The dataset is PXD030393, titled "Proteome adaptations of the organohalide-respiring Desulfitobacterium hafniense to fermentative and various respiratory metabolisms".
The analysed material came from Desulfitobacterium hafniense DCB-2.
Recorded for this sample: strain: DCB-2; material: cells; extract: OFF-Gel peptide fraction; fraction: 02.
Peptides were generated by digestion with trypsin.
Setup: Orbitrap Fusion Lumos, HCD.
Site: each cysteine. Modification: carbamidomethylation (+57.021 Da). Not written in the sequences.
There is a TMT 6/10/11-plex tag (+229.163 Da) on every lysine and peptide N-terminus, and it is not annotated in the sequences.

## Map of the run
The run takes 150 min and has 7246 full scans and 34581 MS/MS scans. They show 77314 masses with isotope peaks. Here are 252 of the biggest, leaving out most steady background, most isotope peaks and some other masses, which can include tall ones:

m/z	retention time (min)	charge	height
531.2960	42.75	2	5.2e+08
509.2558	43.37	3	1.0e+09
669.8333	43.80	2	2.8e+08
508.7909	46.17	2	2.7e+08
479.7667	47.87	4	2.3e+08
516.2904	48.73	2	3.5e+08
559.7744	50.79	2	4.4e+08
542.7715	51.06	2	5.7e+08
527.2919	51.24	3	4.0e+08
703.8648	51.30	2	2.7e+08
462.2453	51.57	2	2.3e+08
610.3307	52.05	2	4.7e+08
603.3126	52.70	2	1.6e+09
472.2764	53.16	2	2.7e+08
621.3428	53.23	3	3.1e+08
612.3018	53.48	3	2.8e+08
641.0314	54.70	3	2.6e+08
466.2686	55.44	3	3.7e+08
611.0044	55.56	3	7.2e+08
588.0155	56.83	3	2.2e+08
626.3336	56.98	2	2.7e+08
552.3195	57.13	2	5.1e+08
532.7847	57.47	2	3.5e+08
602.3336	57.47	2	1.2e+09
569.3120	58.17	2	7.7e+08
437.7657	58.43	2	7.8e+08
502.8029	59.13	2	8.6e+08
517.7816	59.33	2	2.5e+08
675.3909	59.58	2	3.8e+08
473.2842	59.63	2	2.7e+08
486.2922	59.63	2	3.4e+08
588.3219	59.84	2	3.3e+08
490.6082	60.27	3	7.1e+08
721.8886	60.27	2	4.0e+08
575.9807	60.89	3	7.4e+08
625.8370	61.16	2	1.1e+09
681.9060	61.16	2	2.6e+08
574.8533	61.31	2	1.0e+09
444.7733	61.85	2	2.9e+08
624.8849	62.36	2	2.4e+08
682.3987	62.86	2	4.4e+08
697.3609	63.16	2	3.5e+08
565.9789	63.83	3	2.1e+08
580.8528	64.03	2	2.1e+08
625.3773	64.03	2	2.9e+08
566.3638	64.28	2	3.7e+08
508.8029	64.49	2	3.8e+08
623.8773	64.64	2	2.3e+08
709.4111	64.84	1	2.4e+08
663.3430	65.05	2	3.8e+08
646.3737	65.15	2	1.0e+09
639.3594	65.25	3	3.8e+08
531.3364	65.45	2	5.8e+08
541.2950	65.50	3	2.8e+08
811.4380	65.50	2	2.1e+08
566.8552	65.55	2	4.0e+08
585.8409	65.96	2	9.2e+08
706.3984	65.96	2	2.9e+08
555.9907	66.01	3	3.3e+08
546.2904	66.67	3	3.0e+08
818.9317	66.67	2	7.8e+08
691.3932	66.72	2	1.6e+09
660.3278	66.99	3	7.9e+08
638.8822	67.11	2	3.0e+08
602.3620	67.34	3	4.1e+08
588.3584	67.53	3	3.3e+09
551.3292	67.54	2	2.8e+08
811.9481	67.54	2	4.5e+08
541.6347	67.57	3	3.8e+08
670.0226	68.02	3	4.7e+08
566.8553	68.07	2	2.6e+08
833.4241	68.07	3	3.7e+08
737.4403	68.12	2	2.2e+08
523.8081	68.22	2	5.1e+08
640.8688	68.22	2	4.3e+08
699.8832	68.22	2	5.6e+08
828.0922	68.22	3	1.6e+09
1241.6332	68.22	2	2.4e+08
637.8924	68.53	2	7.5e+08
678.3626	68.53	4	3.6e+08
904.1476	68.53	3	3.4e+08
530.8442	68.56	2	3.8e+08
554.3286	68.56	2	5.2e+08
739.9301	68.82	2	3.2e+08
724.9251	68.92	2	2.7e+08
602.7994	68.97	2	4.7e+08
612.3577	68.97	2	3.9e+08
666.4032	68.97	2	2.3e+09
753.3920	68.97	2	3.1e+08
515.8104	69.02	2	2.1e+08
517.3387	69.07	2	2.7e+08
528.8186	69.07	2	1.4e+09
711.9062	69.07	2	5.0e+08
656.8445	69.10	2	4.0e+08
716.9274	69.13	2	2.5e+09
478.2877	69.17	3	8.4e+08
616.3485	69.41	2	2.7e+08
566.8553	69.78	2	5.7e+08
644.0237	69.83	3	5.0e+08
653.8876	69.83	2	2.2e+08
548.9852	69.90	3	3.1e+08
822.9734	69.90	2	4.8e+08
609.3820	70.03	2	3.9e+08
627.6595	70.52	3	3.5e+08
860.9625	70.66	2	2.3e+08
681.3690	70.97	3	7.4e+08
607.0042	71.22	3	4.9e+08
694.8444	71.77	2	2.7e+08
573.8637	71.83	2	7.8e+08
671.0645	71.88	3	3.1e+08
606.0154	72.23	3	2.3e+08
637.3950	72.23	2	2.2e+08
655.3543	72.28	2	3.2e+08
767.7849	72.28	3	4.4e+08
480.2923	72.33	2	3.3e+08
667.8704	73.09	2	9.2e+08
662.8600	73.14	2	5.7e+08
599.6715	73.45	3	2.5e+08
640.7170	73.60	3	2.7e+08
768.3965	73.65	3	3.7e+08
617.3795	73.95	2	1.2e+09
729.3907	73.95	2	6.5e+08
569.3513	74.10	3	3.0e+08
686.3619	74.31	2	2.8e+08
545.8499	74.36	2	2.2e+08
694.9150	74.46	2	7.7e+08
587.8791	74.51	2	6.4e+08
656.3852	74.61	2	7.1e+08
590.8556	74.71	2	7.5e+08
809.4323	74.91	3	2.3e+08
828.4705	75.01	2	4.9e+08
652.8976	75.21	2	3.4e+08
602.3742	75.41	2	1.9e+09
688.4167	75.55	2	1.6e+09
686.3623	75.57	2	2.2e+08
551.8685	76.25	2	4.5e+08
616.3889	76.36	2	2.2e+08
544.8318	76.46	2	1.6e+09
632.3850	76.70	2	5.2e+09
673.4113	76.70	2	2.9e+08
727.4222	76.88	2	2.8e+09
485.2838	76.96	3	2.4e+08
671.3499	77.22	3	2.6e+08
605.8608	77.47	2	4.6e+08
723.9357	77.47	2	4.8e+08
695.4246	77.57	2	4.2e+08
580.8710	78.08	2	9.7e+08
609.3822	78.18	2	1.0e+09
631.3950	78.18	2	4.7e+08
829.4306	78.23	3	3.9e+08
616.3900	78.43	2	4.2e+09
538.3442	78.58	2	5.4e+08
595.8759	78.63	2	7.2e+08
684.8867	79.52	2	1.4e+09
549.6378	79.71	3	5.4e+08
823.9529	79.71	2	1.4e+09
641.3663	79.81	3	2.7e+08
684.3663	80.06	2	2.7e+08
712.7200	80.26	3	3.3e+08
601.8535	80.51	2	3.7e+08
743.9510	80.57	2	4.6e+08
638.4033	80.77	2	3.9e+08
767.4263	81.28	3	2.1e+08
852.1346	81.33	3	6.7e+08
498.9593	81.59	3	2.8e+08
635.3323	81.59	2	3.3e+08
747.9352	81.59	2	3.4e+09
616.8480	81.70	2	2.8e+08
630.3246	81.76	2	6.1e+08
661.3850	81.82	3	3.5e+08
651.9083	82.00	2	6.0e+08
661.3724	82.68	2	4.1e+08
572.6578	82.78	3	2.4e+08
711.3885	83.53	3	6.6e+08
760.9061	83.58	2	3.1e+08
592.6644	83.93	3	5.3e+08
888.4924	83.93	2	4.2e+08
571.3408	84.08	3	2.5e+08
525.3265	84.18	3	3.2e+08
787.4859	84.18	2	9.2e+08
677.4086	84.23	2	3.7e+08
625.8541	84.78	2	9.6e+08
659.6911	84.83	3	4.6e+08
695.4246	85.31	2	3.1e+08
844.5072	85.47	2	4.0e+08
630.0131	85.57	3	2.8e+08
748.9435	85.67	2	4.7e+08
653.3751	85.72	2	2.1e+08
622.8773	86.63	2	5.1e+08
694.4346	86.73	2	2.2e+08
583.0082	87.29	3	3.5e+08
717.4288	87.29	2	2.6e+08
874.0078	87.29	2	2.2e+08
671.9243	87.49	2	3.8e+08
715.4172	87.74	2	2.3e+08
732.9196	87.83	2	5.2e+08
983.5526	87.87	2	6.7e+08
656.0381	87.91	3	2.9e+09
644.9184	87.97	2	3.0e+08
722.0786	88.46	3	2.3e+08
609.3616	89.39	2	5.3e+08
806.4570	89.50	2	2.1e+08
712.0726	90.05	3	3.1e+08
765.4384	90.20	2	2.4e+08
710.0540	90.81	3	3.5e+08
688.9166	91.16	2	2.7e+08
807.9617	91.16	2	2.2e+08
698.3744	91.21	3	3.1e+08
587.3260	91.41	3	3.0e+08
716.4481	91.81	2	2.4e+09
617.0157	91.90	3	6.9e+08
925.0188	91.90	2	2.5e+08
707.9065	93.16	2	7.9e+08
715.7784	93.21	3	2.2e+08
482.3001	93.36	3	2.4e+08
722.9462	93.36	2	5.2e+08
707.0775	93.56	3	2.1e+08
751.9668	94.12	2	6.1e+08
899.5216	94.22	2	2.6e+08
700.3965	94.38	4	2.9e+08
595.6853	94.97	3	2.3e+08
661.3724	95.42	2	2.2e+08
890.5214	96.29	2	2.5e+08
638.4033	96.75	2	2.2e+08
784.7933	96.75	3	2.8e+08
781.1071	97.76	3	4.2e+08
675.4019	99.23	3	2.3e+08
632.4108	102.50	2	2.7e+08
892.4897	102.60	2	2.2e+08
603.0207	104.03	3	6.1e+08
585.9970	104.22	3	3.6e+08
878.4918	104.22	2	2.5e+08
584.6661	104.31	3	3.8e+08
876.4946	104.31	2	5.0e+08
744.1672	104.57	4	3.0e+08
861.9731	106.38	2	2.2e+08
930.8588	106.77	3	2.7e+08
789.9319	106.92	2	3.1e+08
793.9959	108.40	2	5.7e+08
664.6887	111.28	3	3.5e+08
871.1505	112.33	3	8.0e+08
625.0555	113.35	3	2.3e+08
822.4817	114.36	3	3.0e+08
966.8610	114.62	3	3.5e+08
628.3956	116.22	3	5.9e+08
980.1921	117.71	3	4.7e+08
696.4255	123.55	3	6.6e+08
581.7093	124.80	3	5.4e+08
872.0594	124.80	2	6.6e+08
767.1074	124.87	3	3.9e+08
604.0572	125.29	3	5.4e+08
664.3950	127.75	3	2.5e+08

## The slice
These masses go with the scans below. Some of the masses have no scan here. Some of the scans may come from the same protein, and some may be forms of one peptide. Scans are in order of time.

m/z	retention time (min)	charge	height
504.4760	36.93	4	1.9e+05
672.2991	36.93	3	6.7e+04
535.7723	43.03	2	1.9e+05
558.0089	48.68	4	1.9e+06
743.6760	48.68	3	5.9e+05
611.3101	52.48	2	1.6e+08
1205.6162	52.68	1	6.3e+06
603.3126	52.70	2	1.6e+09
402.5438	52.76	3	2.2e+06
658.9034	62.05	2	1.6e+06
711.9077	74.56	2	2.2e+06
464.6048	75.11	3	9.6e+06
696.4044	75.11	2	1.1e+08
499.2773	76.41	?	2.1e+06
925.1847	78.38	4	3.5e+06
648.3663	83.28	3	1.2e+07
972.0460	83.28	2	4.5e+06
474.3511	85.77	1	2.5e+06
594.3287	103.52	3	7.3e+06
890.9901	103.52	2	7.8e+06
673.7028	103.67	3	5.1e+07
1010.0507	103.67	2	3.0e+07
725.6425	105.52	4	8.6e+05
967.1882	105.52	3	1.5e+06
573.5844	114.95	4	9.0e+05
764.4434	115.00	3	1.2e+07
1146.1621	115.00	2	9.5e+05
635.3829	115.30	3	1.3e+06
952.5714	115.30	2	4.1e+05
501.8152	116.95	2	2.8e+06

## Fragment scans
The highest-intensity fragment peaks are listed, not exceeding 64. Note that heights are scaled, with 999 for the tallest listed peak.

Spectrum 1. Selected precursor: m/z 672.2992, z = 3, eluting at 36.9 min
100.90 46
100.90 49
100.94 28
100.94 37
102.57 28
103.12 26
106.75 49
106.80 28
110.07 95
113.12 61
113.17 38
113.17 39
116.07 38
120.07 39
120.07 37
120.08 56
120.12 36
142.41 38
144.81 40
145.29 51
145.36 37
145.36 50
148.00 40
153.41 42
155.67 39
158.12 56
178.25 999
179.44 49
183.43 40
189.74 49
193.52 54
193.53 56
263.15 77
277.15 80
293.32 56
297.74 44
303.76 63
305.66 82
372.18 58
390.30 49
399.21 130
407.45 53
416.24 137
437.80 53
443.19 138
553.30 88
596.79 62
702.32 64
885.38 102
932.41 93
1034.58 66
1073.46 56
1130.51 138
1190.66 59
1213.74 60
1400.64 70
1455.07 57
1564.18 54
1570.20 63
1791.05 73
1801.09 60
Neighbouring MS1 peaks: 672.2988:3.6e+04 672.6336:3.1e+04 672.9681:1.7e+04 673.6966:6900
Matches:
#1 ADHGCDPTTESTDHSR (0.90)
Explained peaks:
110.07 imm. H
277.15 b3(2+)
305.66 b4(2+)
399.21 y3
416.24 b2
443.19 b6(2+)
553.30 b3
702.32 y6
885.38 b6
932.41 y8
1130.51 y10

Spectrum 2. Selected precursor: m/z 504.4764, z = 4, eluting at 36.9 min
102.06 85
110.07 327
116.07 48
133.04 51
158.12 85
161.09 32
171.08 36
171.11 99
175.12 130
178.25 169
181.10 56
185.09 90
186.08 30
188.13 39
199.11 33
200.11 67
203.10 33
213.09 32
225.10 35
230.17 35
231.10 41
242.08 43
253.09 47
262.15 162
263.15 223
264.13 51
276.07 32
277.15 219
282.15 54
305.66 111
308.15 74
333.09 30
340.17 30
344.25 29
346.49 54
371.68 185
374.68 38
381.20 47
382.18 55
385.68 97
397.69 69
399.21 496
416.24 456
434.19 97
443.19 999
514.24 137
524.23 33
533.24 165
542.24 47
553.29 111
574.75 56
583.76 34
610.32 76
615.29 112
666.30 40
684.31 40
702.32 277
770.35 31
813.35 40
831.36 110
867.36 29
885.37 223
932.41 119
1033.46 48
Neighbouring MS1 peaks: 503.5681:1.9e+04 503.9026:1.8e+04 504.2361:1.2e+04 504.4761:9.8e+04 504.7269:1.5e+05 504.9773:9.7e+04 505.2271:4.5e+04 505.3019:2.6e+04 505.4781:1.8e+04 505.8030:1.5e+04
The same neutral mass as scan 1, at another charge and at about the same time. Shared peaks include scan 1's b3, b3(2+), b4(2+), b6, b6(2+), y3, y6 and y8.
Matches:
#1 ADHGCDPTTESTDHSR (0.99)
Explained peaks:
102.06 imm. E
110.07 imm. H
133.04 imm. C(cam)
171.11 int. PT-CO
175.12 y1
181.10 int. PT-H2O
185.09 int. DP-CO
199.11 int. PT
200.11 y3(2+)
203.10 int. TT
213.09 int. DP
225.10 int. HS
230.17 tag ion
231.10 int. TE
253.09 int. DH
262.15 y2
276.07 int. CD
277.15 b3(2+)
305.66 b4(2+)
308.15 y5(2+)
333.09 int. GCD
381.20 y3-H2O
382.18 y3-NH3
385.68 b5(2+)
399.21 y3
416.24 b2
434.19 b6-H2O(2+)
443.19 b6(2+)
514.24 y4
533.24 b8-H2O(2+)
542.24 b8(2+)
553.29 b3
583.76 b9-H2O(2+)
610.32 b4
615.29 y5
684.31 y6-H2O
702.32 y6
770.35 b5
813.35 y7-H2O
831.36 y7
867.36 b6-H2O
885.37 b6
932.41 y8
1033.46 y9

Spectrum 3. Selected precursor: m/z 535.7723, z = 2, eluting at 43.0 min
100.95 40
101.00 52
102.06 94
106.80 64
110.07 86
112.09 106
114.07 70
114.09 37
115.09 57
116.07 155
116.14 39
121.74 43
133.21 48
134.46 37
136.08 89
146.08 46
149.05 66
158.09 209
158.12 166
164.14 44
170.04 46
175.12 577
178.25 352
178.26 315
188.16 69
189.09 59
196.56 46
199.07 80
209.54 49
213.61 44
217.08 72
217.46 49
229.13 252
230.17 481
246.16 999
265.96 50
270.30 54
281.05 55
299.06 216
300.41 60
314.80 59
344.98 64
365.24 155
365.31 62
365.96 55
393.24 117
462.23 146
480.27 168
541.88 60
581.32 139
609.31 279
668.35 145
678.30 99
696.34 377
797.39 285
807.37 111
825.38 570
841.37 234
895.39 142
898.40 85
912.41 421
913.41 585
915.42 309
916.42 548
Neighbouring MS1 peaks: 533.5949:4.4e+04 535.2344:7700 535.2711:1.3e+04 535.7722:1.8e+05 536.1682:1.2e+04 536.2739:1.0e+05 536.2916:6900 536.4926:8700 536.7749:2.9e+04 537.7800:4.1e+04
Matches:
#1 YSESEAR (0.80)
Explained peaks:
102.06 imm. E
112.09 imm. R-NH3
136.08 imm. Y
158.09 y1-NH3
175.12 y1
189.09 int. SE-CO
199.07 int. SE-H2O
217.08 int. SE
229.13 y2-NH3
230.17 tag ion
246.16 y2
365.24 a1
393.24 b1
462.23 y4
480.27 b2
581.32 a3
609.31 b3
668.35 a4
678.30 y6
696.34 b4
797.39 a5
807.37 b5-H2O
825.38 b5

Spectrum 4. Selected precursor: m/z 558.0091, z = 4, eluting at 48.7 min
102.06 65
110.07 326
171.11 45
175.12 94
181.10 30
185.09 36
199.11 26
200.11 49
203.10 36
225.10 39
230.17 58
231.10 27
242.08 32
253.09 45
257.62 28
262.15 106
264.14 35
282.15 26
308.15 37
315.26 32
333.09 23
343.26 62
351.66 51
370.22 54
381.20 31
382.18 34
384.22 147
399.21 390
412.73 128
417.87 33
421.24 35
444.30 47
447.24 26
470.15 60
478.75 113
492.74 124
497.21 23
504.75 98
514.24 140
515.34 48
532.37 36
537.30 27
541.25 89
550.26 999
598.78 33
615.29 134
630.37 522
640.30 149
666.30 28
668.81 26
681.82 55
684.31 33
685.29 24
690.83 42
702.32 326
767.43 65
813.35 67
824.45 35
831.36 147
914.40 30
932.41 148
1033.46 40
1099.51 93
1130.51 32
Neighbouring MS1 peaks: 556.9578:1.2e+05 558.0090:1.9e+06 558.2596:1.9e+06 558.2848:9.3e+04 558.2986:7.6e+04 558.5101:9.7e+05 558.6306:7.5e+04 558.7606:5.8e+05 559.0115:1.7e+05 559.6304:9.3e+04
Compared with scan 2, the neutral mass is about 214.13 Da heavier. Shared peaks include scan 2's y3(2+), y4, y5, y5(2+), y6, y7, y8 and y9. Shifted by that mass, divided by the ion's charge: scan 2's b2 to 630.37 (b4 here), b3 to 767.43 (b5 here), b3(2+) to 384.22 (b5(2+) here), b4 to 824.45 (b6 here), b4(2+) to 412.73 (b6(2+) here).
Matches:
#1 ITADHGCDPTTESTDHSR (0.99)
Explained peaks:
102.06 imm. E
110.07 imm. H
171.11 int. PT-CO
175.12 y1
181.10 int. PT-H2O
185.09 int. TT-H2O
199.11 int. PT
200.11 y3(2+)
203.10 int. TT
225.10 int. HS
230.17 tag ion
231.10 int. TE
253.09 int. DH
257.62 y4(2+)
262.15 y2
308.15 y5(2+)
315.26 a1
333.09 int. GCD
343.26 b1
351.66 y6(2+)
381.20 y3-H2O
382.18 y3-NH3
384.22 b5(2+)
399.21 y3
412.73 b6(2+)
444.30 b2
470.15 int. DHGC
492.74 b7(2+)
497.21 y4-NH3
514.24 y4
515.34 b3
541.25 b8-H2O(2+)
550.26 b8(2+)
598.78 b9(2+)
615.29 y5
630.37 b4
640.30 b10-H2O(2+)
684.31 y6-H2O
685.29 y6-NH3
690.83 b11-H2O(2+)
702.32 y6
767.43 b5
813.35 y7-H2O
824.45 b6
831.36 y7
914.40 y8-H2O
932.41 y8
1033.46 y9
1099.51 b8
1130.51 y10

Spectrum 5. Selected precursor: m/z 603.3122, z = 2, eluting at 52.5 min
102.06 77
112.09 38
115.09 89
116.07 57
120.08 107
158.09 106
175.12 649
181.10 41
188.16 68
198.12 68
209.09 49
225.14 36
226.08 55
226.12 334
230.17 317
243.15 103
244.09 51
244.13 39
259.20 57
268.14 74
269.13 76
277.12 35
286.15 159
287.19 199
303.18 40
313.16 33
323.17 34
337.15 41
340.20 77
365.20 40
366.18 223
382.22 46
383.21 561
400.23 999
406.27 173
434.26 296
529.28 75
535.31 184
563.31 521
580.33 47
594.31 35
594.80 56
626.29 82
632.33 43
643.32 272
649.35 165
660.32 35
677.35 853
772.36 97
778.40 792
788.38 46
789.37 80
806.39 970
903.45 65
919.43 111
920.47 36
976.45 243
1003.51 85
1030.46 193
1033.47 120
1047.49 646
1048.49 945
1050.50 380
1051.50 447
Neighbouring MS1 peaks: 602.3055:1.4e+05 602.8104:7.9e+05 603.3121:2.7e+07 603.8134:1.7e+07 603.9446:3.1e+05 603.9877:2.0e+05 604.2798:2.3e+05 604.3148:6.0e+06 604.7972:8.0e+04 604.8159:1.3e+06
Matches:
#1 GFENEPQR (0.99)
Explained peaks:
102.06 imm. E
112.09 imm. R-NH3
120.08 imm. F
158.09 y1-NH3
175.12 y1
198.12 int. PQ-CO
226.08 int. EN-H2O
226.12 int. PQ
230.17 tag ion
244.09 int. EN
259.20 a1
277.12 int. FE
286.15 y2-NH3
287.19 b1
303.18 y2
382.22 y3-H2O
383.21 y3-NH3
400.23 y3
406.27 a2
434.26 b2
529.28 y4
535.31 a3
563.31 b3
594.31 p-H2O(2+)
594.80 p-NH3(2+)
626.29 y5-NH3
643.32 y5
649.35 a4
660.32 b4-NH3
677.35 b4
772.36 y6
778.40 a5
788.38 b5-H2O
789.37 b5-NH3
806.39 b5
903.45 b6
919.43 y7

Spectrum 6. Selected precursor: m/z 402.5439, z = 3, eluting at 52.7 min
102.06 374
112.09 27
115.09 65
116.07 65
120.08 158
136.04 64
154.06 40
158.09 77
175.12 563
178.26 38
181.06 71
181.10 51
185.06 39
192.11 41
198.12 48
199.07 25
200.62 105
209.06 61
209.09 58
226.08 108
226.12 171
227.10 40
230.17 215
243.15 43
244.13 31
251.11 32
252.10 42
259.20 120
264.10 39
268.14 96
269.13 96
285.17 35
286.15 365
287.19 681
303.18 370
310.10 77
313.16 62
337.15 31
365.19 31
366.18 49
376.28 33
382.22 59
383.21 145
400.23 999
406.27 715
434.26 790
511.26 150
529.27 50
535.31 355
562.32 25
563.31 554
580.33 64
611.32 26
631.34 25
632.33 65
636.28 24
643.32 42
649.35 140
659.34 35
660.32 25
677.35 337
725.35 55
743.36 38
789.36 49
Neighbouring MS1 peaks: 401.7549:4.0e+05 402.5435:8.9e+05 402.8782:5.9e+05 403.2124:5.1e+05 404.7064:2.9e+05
Same neutral mass as scan 5, in a different charge state and at about the same time. The peaks in common include that scan's b2, b3, b4, y1, y2, y3, y4 and y5.
Matches:
#1 GFENEPQR (0.99)
Explained peaks:
102.06 imm. E
112.09 imm. R-NH3
120.08 imm. F
158.09 y1-NH3
175.12 y1
192.11 y3-NH3(2+)
198.12 int. PQ-CO
200.62 y3(2+)
209.09 int. EP-H2O
226.12 int. PQ
227.10 int. EP
230.17 tag ion
259.20 a1
285.17 y2-H2O
286.15 y2-NH3
287.19 b1
303.18 y2
382.22 y3-H2O
383.21 y3-NH3
400.23 y3
406.27 a2
434.26 b2
511.26 y4-H2O
529.27 y4
535.31 a3
563.31 b3
643.32 y5
649.35 a4
659.34 b4-H2O
660.32 b4-NH3
677.35 b4
789.36 b5-NH3

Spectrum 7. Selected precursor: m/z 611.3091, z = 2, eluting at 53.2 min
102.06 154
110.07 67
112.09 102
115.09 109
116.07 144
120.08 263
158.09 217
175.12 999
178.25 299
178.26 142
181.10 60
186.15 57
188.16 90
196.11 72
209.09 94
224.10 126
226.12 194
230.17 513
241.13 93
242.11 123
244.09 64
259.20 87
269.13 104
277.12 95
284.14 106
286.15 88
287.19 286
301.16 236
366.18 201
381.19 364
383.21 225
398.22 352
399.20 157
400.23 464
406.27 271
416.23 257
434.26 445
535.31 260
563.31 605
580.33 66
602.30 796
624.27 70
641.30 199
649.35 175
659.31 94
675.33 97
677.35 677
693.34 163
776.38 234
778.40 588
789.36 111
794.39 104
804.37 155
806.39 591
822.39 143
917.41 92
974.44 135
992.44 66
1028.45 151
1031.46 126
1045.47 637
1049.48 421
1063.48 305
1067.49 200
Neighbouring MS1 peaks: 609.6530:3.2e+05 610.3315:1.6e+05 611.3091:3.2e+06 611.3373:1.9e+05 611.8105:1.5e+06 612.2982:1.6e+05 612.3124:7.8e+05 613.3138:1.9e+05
Relative to scan 6, the neutral mass is about 15.99 Da heavier. The peaks in common include that scan's b1, b2, b3, b4 and y1. Shifted by that mass: scan 6's y3 to 416.23, y5 to 659.31.
Matches:
#1 GFENEP[Oxidation]QR (0.75)
Explained peaks:
102.06 imm. E
112.09 imm. R-NH3
120.08 imm. F
158.09 y1-NH3
175.12 y1
230.17 tag ion
242.11 int. P[Oxidation]Q
244.09 int. EN
259.20 a1
277.12 int. FE
286.15 y2-NH3
287.19 b1
398.22 y3-H2O
399.20 y3-NH3
406.27 a2
416.23 y3
434.26 b2
535.31 a3
563.31 b3
602.30 p-H2O(2+)
641.30 y5-H2O
649.35 a4
659.31 y5
677.35 b4
778.40 a5
789.36 b5-NH3
806.39 b5
917.41 y7-H2O

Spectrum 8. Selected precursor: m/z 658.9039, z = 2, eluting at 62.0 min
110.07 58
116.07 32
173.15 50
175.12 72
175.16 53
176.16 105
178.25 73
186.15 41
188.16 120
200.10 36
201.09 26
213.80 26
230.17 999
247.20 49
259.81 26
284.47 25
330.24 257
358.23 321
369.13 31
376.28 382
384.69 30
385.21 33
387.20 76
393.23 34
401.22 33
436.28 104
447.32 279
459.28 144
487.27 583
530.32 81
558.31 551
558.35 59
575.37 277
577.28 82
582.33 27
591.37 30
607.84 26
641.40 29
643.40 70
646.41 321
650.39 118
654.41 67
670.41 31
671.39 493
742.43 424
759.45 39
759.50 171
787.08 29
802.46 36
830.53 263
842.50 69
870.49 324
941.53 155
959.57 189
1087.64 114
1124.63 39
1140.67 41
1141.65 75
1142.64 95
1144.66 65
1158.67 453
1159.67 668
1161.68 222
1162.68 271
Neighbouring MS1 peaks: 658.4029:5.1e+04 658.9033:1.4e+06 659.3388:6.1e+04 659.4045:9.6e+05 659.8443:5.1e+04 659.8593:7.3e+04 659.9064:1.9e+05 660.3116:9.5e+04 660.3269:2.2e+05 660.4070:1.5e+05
Matches:
#1 QEALAQAK (0.99)
Explained peaks:
200.10 int. AQ
201.09 int. EA
230.17 tag ion
330.24 a1
358.23 b1
376.28 y1
385.21 int. EALA
447.32 y2
459.28 a2
487.27 b2
530.32 a3
558.31 b3
558.35 y3-NH3
575.37 y3
643.40 a4
646.41 y4
650.39 p-NH3(2+)
671.39 b4
742.43 b5
759.50 y5
830.53 y6
842.50 a6
870.49 b6
941.53 b7
959.57 y7

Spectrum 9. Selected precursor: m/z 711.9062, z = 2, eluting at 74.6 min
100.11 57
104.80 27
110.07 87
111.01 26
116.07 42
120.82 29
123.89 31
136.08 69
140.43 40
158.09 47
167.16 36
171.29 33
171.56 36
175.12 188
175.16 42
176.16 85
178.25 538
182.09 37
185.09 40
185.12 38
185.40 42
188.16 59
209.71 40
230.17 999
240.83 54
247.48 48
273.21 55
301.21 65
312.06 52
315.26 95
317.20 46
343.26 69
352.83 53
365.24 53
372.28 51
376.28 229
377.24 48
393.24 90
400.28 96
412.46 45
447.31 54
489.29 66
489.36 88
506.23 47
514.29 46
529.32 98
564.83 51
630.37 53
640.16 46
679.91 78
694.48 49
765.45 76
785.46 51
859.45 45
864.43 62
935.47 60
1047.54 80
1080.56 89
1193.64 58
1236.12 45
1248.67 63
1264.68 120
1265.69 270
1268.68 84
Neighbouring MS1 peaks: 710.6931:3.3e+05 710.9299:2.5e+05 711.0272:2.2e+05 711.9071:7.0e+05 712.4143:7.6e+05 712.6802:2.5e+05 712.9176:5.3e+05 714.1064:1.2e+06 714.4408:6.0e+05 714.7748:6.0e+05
Matches:
#1 LGEEGQGFK (0.55)
Explained peaks:
230.17 tag ion
315.26 a1
343.26 b1
372.28 a2
376.28 y1
400.28 b2
529.32 b3
765.45 y5
1047.54 b8
1080.56 y8

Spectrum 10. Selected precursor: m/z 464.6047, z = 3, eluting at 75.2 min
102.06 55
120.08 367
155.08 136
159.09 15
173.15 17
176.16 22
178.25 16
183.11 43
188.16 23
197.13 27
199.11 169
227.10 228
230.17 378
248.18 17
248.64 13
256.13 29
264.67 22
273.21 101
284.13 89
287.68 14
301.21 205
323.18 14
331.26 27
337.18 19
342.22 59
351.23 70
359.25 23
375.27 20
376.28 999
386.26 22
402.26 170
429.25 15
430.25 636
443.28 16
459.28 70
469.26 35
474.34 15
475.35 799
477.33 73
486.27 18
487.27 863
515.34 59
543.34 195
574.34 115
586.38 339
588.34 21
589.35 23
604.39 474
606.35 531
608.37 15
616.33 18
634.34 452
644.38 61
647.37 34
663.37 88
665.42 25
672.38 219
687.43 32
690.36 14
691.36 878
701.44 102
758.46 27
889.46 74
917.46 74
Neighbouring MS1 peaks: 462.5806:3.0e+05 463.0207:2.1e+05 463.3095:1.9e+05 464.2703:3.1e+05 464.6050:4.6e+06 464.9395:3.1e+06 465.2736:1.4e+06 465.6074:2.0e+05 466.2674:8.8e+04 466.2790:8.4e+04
Matches:
#1 AEGFGPEVK (0.99)
Explained peaks:
102.06 imm. E
120.08 imm. F
155.08 int. GP
199.11 int. PE-CO
227.10 int. PE
230.17 tag ion
273.21 a1
284.13 int. GPE
301.21 b1
342.22 y4-H2O(2+)
351.23 y4(2+)
359.25 y1-NH3
376.28 y1
402.26 a2
430.25 b2
459.28 a3
469.26 b3-H2O
475.35 y2
487.27 b3
586.38 y3-H2O
604.39 y3
606.35 a4
616.33 b4-H2O
634.34 b4
663.37 a5
691.36 b5
701.44 y4
758.46 y5
889.46 a7
917.46 b7

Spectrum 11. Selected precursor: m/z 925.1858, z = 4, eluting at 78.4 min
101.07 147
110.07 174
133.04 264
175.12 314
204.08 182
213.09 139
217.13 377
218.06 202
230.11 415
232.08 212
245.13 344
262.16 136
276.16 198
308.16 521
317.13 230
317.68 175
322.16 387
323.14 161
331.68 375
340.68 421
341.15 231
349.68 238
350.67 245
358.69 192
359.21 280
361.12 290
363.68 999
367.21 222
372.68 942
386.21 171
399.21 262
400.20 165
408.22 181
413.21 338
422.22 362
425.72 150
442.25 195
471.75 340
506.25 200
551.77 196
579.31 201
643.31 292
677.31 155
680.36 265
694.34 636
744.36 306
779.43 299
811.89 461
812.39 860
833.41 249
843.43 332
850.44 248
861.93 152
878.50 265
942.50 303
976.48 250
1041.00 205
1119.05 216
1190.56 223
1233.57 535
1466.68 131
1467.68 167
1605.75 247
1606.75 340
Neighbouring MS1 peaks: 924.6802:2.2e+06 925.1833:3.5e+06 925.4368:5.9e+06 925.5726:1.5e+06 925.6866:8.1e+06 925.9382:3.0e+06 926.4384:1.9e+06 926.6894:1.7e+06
Matches:
#1 EM[Oxidation]HTVVCAECGVETQVPFQPTSDRPVYCR (0.90)
Explained peaks:
101.07 imm. Q
110.07 imm. H
133.04 imm. C(cam)
175.12 y1
204.08 int. CA-CO
217.13 int. PF-CO
218.06 int. CG
230.11 int. TQ
232.08 int. CA
245.13 int. PF
317.13 int. CGV
322.16 b3(2+)
359.21 b1
361.12 int. CAE
363.68 b4-H2O(2+)
372.68 b4(2+)
413.21 b5-H2O(2+)
422.22 b5(2+)
425.72 y6(2+)
442.25 b2-CH4SO
471.75 b6(2+)
506.25 b2
551.77 b7(2+)
579.31 b3-CH4SO
643.31 b3
677.31 y5-NH3
680.36 b4-CH4SO
694.34 y5
744.36 b4
779.43 b5-CH4SO
811.89 y13(2+)
812.39 y13(2+) isotope
833.41 y6-NH3
843.43 b5
850.44 y6
878.50 b6-CH4SO
942.50 b6
1233.57 y10-NH3
1605.75 y13-NH3
1606.75 y13-NH3 isotope

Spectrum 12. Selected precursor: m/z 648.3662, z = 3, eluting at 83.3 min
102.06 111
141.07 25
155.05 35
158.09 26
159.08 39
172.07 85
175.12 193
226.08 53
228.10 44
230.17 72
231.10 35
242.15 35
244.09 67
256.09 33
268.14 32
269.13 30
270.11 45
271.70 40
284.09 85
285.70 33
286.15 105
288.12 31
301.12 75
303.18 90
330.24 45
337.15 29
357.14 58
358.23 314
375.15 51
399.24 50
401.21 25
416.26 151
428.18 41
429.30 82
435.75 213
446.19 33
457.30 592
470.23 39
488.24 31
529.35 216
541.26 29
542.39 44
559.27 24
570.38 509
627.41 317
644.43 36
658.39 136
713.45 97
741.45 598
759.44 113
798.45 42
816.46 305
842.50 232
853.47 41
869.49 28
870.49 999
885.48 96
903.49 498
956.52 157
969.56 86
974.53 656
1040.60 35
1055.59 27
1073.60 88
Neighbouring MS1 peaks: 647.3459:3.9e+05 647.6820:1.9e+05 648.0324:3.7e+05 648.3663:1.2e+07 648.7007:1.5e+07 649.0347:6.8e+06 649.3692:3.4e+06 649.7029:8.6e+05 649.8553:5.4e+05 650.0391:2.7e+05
Matches:
#1 QVIGNEVASGTEIIQR (0.99)
Explained peaks:
102.06 imm. E
141.07 int. AS-H2O
158.09 y1-NH3
159.08 int. AS
172.07 int. GN
175.12 y1
226.08 int. NE-H2O
230.17 tag ion
231.10 int. TE
242.15 int. IQ
244.09 int. NE
270.11 int. GTE-H2O
286.15 y2-NH3
288.12 int. GTE
301.12 int. GNE
303.18 y2
330.24 a1
358.23 b1
375.15 int. SGTE
399.24 y3-NH3
401.21 int. GTEI
416.26 y3
429.30 a2
457.30 b2
529.35 y4
542.39 a3
570.38 b3
627.41 b4
658.39 y5
713.45 a5
741.45 b5
759.44 y6
798.45 y7-H2O
816.46 y7
842.50 a6
853.47 b6-NH3
870.49 b6
885.48 y8-H2O
903.49 y8
956.52 y9-H2O
969.56 b7
974.53 y9
1040.60 b8
1055.59 y10-H2O
1073.60 y10

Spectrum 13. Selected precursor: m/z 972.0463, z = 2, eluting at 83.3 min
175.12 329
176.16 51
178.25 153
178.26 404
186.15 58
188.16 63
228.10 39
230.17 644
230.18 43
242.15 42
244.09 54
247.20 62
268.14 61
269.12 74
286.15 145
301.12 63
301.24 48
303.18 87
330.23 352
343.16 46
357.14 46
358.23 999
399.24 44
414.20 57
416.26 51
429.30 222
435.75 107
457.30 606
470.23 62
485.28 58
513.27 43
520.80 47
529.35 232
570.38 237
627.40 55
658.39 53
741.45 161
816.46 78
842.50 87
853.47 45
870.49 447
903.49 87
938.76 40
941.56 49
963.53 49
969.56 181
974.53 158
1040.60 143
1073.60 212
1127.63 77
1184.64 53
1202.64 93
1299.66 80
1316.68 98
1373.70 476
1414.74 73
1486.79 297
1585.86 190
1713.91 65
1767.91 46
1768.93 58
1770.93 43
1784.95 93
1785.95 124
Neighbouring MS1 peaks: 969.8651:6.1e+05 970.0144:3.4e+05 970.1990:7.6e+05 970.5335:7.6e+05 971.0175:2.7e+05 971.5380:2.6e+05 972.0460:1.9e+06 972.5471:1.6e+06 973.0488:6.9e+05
Same neutral mass as scan 12, at another charge and at about the same time. Recurring here: that scan's y2, y3, y4, y5, y7, y8, y9 and y10.
Matches:
#1 QVIGNEVASGTEIIQR (0.99)
Explained peaks:
175.12 y1
230.17 tag ion
242.15 int. IQ
244.09 int. NE
286.15 y2-NH3
301.12 int. GNE
303.18 y2
330.23 a1
343.16 int. NEV
358.23 b1
399.24 y3-NH3
414.20 int. IGNE
416.26 y3
429.30 a2
457.30 b2
529.35 y4
570.38 b3
627.40 b4
658.39 y5
741.45 b5
816.46 y7
842.50 a6
853.47 b6-NH3
870.49 b6
903.49 y8
941.56 a7
963.53 p-NH3(2+)
969.56 b7
974.53 y9
1040.60 b8
1073.60 y10
1127.63 b9
1184.64 b10
1202.64 y11
1299.66 y12-NH3
1316.68 y12
1373.70 y13
1414.74 b12
1486.79 y14
1585.86 y15

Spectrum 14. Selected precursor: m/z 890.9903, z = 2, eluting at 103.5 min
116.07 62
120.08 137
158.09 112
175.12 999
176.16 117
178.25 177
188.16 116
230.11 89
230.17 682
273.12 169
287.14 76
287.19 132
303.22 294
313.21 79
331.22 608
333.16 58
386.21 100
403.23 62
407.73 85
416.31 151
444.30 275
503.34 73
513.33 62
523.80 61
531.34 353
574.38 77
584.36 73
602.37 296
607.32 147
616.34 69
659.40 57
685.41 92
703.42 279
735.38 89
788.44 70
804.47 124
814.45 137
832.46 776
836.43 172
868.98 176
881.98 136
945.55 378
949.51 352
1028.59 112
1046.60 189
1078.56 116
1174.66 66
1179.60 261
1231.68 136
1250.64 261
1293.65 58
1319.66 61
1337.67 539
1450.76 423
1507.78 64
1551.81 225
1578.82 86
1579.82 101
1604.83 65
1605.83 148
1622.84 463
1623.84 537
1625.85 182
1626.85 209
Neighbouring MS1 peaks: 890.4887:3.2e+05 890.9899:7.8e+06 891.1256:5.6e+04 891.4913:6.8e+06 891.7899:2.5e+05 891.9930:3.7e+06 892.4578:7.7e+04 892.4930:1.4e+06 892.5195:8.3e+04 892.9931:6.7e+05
Matches:
#1 TLSATELTQGFLDR (0.99)
Explained peaks:
120.08 imm. F
158.09 y1-NH3
175.12 y1
230.11 int. TQ
230.17 tag ion
273.12 y2-NH3
287.14 int. TQG
303.22 a1
331.22 b1
333.16 int. QGF
386.21 y3-NH3
403.23 y3
416.31 a2
444.30 b2
503.34 a3
513.33 b3-H2O
531.34 b3
574.38 a4
584.36 b4-H2O
602.37 b4
607.32 y5
685.41 b5-H2O
703.42 b5
735.38 y6
804.47 a6
814.45 b6-H2O
832.46 b6
836.43 y7
881.98 p-H2O(2+)
945.55 b7
949.51 y8
1028.59 b8-H2O
1046.60 b8
1078.56 y9
1174.66 b9
1179.60 y10
1231.68 b10
1250.64 y11
1319.66 y12-H2O
1337.67 y12
1450.76 y13

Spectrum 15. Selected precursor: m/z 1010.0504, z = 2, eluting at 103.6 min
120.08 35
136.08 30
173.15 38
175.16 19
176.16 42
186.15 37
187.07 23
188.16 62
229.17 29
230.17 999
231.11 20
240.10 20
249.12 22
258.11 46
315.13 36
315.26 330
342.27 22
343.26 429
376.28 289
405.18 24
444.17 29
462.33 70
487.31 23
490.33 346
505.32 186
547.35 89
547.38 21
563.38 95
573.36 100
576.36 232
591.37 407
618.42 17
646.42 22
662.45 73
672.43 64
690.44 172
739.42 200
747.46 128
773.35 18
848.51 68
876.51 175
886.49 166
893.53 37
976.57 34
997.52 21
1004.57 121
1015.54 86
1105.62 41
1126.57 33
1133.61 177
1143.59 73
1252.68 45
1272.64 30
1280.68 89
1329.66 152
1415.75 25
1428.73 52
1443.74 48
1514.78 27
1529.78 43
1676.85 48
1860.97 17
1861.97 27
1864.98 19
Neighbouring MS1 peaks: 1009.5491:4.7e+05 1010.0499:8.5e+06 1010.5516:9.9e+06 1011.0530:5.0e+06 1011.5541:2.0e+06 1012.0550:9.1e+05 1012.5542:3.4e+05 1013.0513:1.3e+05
Matches:
#1 IFTVGEQEFYAEK (0.99)
Explained peaks:
120.08 imm. F
136.08 imm. Y
187.07 int. GE
230.17 tag ion
231.11 int. FT-H2O
240.10 int. EQ-H2O
249.12 int. FT
258.11 int. EQ
315.13 int. GEQ
315.26 a1
343.26 b1
376.28 y1
405.18 int. QEF
444.17 int. GEQE
462.33 a2
487.31 y2-H2O
490.33 b2
505.32 y2
563.38 a3
573.36 b3-H2O
576.36 y3
591.37 b3
662.45 a4
672.43 b4-H2O
690.44 b4
739.42 y4
747.46 b5
848.51 a6
876.51 b6
886.49 y5
976.57 a7
997.52 y6-H2O
1004.57 b7
1015.54 y6
1105.62 a8
1126.57 y7-NH3
1133.61 b8
1143.59 y7
1252.68 a9
1272.64 y8
1280.68 b9
1329.66 y9
1415.75 a10
1428.73 y10
1443.74 b10
1514.78 b11
1529.78 y11
1676.85 y12

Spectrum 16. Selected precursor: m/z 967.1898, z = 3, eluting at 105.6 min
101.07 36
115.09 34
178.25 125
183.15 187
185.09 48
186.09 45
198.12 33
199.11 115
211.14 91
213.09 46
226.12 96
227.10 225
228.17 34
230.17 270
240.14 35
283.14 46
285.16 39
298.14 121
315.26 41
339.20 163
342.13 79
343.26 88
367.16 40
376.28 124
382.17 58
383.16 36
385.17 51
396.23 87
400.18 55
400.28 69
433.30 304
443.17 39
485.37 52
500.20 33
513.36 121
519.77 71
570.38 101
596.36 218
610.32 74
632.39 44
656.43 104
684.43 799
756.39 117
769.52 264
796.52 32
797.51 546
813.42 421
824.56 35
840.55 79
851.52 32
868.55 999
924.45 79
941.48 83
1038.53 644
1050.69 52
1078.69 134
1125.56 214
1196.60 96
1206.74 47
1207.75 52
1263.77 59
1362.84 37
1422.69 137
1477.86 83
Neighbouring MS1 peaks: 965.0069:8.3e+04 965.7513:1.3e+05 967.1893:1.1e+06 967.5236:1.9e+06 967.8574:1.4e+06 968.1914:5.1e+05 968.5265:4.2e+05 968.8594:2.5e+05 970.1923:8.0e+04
Matches:
#1 LGLGNIAPIQGVDPEASPQGCYGK (0.99)
Explained peaks:
101.07 imm. Q
183.15 int. PI-CO
185.09 int. SP
186.09 int. QG
198.12 int. PQ-CO
199.11 int. PE-CO
211.14 int. PI
213.09 int. DP
226.12 int. PQ
227.10 int. PE
230.17 tag ion
283.14 int. PQG
285.16 int. LGN
298.14 int. PEA
315.26 a1
339.20 int. PIQ
342.13 int. DPE
343.26 b1
376.28 y1
385.17 int. PEAS
396.23 int. NIAP
400.18 int. QGVD
400.28 b2
433.30 y2
443.17 int. PQGC
485.37 a3
513.36 b3
519.77 y7(2+)
570.38 b4
596.36 y3
610.32 int. PIQGVD
656.43 a5
684.43 b5
756.39 y4
769.52 a6
797.51 b6
813.42 y5
840.55 a7
851.52 b7-NH3
868.55 b7
924.45 y6-NH3
941.48 y6
1038.53 y7
1050.69 a9
1078.69 b9
1125.56 y8
1196.60 y9
1206.74 b10
1207.75 b10 isotope
1263.77 b11
1362.84 b12
1422.69 y11
1477.86 b13

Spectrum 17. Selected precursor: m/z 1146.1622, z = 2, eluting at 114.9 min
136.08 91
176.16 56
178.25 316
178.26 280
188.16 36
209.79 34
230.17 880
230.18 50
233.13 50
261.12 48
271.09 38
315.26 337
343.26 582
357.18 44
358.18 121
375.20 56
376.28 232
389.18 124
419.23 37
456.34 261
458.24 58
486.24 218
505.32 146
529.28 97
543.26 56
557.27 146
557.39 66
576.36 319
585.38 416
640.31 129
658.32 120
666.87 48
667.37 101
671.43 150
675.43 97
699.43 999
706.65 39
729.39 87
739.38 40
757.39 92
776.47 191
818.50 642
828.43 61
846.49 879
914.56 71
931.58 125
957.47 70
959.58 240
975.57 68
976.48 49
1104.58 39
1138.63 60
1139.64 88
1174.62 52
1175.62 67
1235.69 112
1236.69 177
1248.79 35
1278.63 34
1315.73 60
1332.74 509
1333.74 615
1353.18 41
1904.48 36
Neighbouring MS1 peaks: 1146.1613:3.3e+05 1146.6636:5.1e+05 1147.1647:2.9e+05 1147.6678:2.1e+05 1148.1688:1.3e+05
Matches:
#1 ILENFIPPYQATVAEK (0.99)
Explained peaks:
136.08 imm. Y
230.17 tag ion
233.13 int. PY-CO
261.12 int. PY
315.26 a1
343.26 b1
357.18 int. LEN
358.18 int. PPY
375.20 int. NFI
376.28 y1
389.18 int. PYQ
456.34 b2
486.24 int. PPYQ
505.32 y2
557.27 int. PPYQA
557.39 a3
576.36 y3
585.38 b3
658.32 int. PPYQAT
666.87 y10(2+)
671.43 a4
675.43 y4
699.43 b4
776.47 y5
818.50 a5
846.49 b5
931.58 a6
959.58 b6
975.57 y7
1138.63 y8
1235.69 y9
1332.74 y10
1333.74 y10 isotope

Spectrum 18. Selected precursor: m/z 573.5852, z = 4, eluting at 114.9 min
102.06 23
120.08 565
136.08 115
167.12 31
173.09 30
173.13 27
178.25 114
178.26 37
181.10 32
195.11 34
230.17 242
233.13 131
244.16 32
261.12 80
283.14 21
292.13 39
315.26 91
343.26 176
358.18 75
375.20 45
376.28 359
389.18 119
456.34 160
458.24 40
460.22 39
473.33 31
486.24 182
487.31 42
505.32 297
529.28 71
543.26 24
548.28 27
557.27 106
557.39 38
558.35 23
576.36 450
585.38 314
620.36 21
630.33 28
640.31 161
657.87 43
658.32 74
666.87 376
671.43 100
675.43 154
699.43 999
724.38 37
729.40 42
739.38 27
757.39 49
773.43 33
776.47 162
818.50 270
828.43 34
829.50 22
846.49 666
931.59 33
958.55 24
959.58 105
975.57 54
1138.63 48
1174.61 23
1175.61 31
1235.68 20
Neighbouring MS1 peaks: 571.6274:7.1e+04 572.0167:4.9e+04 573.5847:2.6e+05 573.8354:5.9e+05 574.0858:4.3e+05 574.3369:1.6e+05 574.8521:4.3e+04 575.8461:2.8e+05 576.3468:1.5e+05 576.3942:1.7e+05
Same neutral mass as scan 17, at another charge and at about the same time. Recurring here: that scan's y2, y3, y4, y5, y7, y8, y9 and y10(2+).
Matches:
#1 ILENFIPPYQATVAEK (0.99)
Explained peaks:
102.06 imm. E
120.08 imm. F
136.08 imm. Y
167.12 int. PP-CO
173.09 int. AT
195.11 int. PP
230.17 tag ion
233.13 int. PY-CO
244.16 y2-H2O(2+)
261.12 int. PY
292.13 int. YQ
315.26 a1
343.26 b1
358.18 int. PPY
375.20 int. NFI
376.28 y1
389.18 int. PYQ
456.34 b2
460.22 int. PYQA
486.24 int. PPYQ
487.31 y2-H2O
505.32 y2
557.27 int. PPYQA
557.39 a3
558.35 y3-H2O
576.36 y3
585.38 b3
657.87 y10-H2O(2+)
658.32 int. PPYQAT
666.87 y10(2+)
671.43 a4
675.43 y4
699.43 b4
776.47 y5
818.50 a5
829.50 y6-H2O
846.49 b5
931.59 a6
958.55 y7-NH3
959.58 b6
975.57 y7
1138.63 y8
1235.68 y9

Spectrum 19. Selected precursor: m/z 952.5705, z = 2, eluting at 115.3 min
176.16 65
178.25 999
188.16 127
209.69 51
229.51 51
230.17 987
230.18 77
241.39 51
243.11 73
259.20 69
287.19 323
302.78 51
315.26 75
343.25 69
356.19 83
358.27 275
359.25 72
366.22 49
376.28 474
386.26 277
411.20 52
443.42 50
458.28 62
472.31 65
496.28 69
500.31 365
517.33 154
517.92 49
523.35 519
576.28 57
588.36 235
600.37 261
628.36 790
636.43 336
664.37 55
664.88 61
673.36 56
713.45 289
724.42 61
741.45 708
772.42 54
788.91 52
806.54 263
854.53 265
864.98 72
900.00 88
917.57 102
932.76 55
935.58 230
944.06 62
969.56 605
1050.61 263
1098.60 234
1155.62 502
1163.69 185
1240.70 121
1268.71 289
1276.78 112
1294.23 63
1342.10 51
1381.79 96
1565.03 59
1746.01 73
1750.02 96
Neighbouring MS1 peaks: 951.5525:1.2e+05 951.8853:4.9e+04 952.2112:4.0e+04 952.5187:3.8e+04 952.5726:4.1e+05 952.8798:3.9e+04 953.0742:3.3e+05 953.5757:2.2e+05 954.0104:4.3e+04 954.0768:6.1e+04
Matches:
#1 GVNQLIDEGILFK (0.99)
Explained peaks:
230.17 tag ion
243.11 int. NQ
259.20 a1
287.19 b1
356.19 int. NQL
358.27 a2
359.25 y1-NH3
376.28 y1
386.26 b2
472.31 a3
500.31 b3
523.35 y2
600.37 a4
628.36 b4
636.43 y3
713.45 a5
724.42 b5-NH3
741.45 b5
806.54 y5
854.53 b6
917.57 y6-H2O
935.58 y6
944.06 p-NH3(2+)
969.56 b7
1050.61 y7
1098.60 b8
1155.62 b9
1163.69 y8
1268.71 b10
1276.78 y9
1381.79 b11

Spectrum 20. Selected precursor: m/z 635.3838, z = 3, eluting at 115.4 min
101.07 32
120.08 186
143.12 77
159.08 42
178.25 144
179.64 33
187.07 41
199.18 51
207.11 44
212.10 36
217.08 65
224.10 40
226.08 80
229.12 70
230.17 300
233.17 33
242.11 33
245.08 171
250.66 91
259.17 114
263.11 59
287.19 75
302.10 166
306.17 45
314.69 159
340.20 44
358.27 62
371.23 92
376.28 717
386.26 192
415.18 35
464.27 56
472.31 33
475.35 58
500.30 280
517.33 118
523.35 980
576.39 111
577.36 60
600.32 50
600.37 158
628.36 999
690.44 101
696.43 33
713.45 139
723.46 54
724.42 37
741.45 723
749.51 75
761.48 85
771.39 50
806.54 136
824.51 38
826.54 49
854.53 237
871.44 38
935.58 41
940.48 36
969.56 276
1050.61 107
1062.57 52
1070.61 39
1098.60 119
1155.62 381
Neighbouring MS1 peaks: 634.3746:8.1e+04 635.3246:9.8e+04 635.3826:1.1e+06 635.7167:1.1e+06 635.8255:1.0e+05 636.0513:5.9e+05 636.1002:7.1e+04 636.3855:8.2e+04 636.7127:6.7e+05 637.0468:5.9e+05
Same neutral mass as scan 19, at another charge and at about the same time. Recurring here: that scan's b7, b8, b9, y1, y2, y5, y6 and y7.
Matches:
#1 GVNQLIDEGILFK (0.99)
Explained peaks:
101.07 imm. Q
120.08 imm. F
159.08 int. EG-CO
187.07 int. EG
217.08 int. DE-CO
229.12 int. ID
230.17 tag ion
245.08 int. DE
287.19 b1
302.10 int. DEG
358.27 a2
376.28 y1
386.26 b2
415.18 int. IDEG
472.31 a3
500.30 b3
523.35 y2
600.37 a4
628.36 b4
713.45 a5
724.42 b5-NH3
741.45 b5
749.51 y4
806.54 y5
826.54 a6
854.53 b6
935.58 y6
969.56 b7
1050.61 y7
1070.61 a8
1098.60 b8
1155.62 b9

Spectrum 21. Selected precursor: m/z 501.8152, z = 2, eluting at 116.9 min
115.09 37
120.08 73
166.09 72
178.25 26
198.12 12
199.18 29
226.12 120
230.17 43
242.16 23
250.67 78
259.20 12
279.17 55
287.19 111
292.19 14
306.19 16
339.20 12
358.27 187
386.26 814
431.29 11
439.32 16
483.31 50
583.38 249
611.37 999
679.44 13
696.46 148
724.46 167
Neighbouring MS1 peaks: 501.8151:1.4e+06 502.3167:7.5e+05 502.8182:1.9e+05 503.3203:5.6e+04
Matches:
#1 GVPQILF (0.99)
Explained peaks:
120.08 imm. F
166.09 y1
198.12 int. PQ-CO
226.12 int. PQ
230.17 tag ion
259.20 a1
279.17 y2
287.19 b1
339.20 int. PQI
358.27 a2
386.26 b2
483.31 b3
583.38 a4
611.37 b4
696.46 a5
724.46 b5

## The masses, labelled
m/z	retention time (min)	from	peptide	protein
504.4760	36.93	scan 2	ADHGCDPTTESTDHSR	deoB
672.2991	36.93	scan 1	ADHGCDPTTESTDHSR	deoB
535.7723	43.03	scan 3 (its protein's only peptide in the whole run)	YSESEAR (uncertain)	ABC-2 type transporter (B8FS14), if the peptide is right (rests on one peptide)
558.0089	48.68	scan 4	ITADHGCDPTTESTDHSR	deoB
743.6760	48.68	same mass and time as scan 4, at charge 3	ITADHGCDPTTESTDHSR	deoB
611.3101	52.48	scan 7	GFENEP[Oxidation]QR (uncertain)	Uncharacterized protein (B8FYZ6), if the peptide is right
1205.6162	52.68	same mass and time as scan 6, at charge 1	GFENEPQR	Uncharacterized protein (B8FYZ6)
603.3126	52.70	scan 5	GFENEPQR	Uncharacterized protein (B8FYZ6)
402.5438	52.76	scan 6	GFENEPQR	Uncharacterized protein (B8FYZ6)
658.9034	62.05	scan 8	QEALAQAK	gatA
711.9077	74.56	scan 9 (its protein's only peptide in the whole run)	LGEEGQGFK (uncertain)	Acyl-CoA dehydrogenase domain protein (B8FXG9), if the peptide is right (rests on one peptide)
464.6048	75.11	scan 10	AEGFGPEVK	gatA
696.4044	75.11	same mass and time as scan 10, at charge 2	AEGFGPEVK	gatA
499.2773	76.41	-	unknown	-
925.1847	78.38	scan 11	EM[Oxidation]HTVVCAECGVETQVPFQPTSDRPVYCR	Uncharacterized protein (B8FYZ6)
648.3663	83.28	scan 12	QVIGNEVASGTEIIQR	deoB
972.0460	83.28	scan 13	QVIGNEVASGTEIIQR	deoB
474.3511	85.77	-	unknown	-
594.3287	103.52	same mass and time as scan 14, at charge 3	TLSATELTQGFLDR	gatA
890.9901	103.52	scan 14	TLSATELTQGFLDR	gatA
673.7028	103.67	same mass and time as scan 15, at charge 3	IFTVGEQEFYAEK	Uncharacterized protein (B8FYZ6)
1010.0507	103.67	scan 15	IFTVGEQEFYAEK	Uncharacterized protein (B8FYZ6)
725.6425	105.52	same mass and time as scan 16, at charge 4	LGLGNIAPIQGVDPEASPQGCYGK	deoB
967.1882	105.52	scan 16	LGLGNIAPIQGVDPEASPQGCYGK	deoB
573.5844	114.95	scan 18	ILENFIPPYQATVAEK	gatA
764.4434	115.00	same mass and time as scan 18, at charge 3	ILENFIPPYQATVAEK	gatA
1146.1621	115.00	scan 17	ILENFIPPYQATVAEK	gatA
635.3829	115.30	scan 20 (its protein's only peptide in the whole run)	GVNQLIDEGILFK	Transcriptional regulator, GntR family (B8FYX4) (rests on one peptide)
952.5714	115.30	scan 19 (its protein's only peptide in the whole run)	GVNQLIDEGILFK	Transcriptional regulator, GntR family (B8FYX4) (rests on one peptide)
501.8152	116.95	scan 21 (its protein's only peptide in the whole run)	GVPQILF	Thioredoxin domain protein (B8G0P0) (rests on one peptide)

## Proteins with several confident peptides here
- Scans 1, 2, 4, 12, 13 and 16: 4 peptides of Phosphopentomutase (deoB, B8FPN5). These scans cover residues 49-72, 120-135 and 320-337 of its 388 residues.
- Scans 5, 6, 11 and 15: 3 peptides of Uncharacterized protein (Dhaf_4753, B8FYZ6). These scans cover residues 18-38 and 59-87 of its 97 residues. Scan 7 may belong here too.
- Scans 8, 10, 14, 17 and 18: 4 peptides of Glutamyl-tRNA(Gln) amidotransferase subunit A (gatA, B8FP46). These scans cover residues 19-32, 49-56, 95-110 and 348-356 of its 491 residues.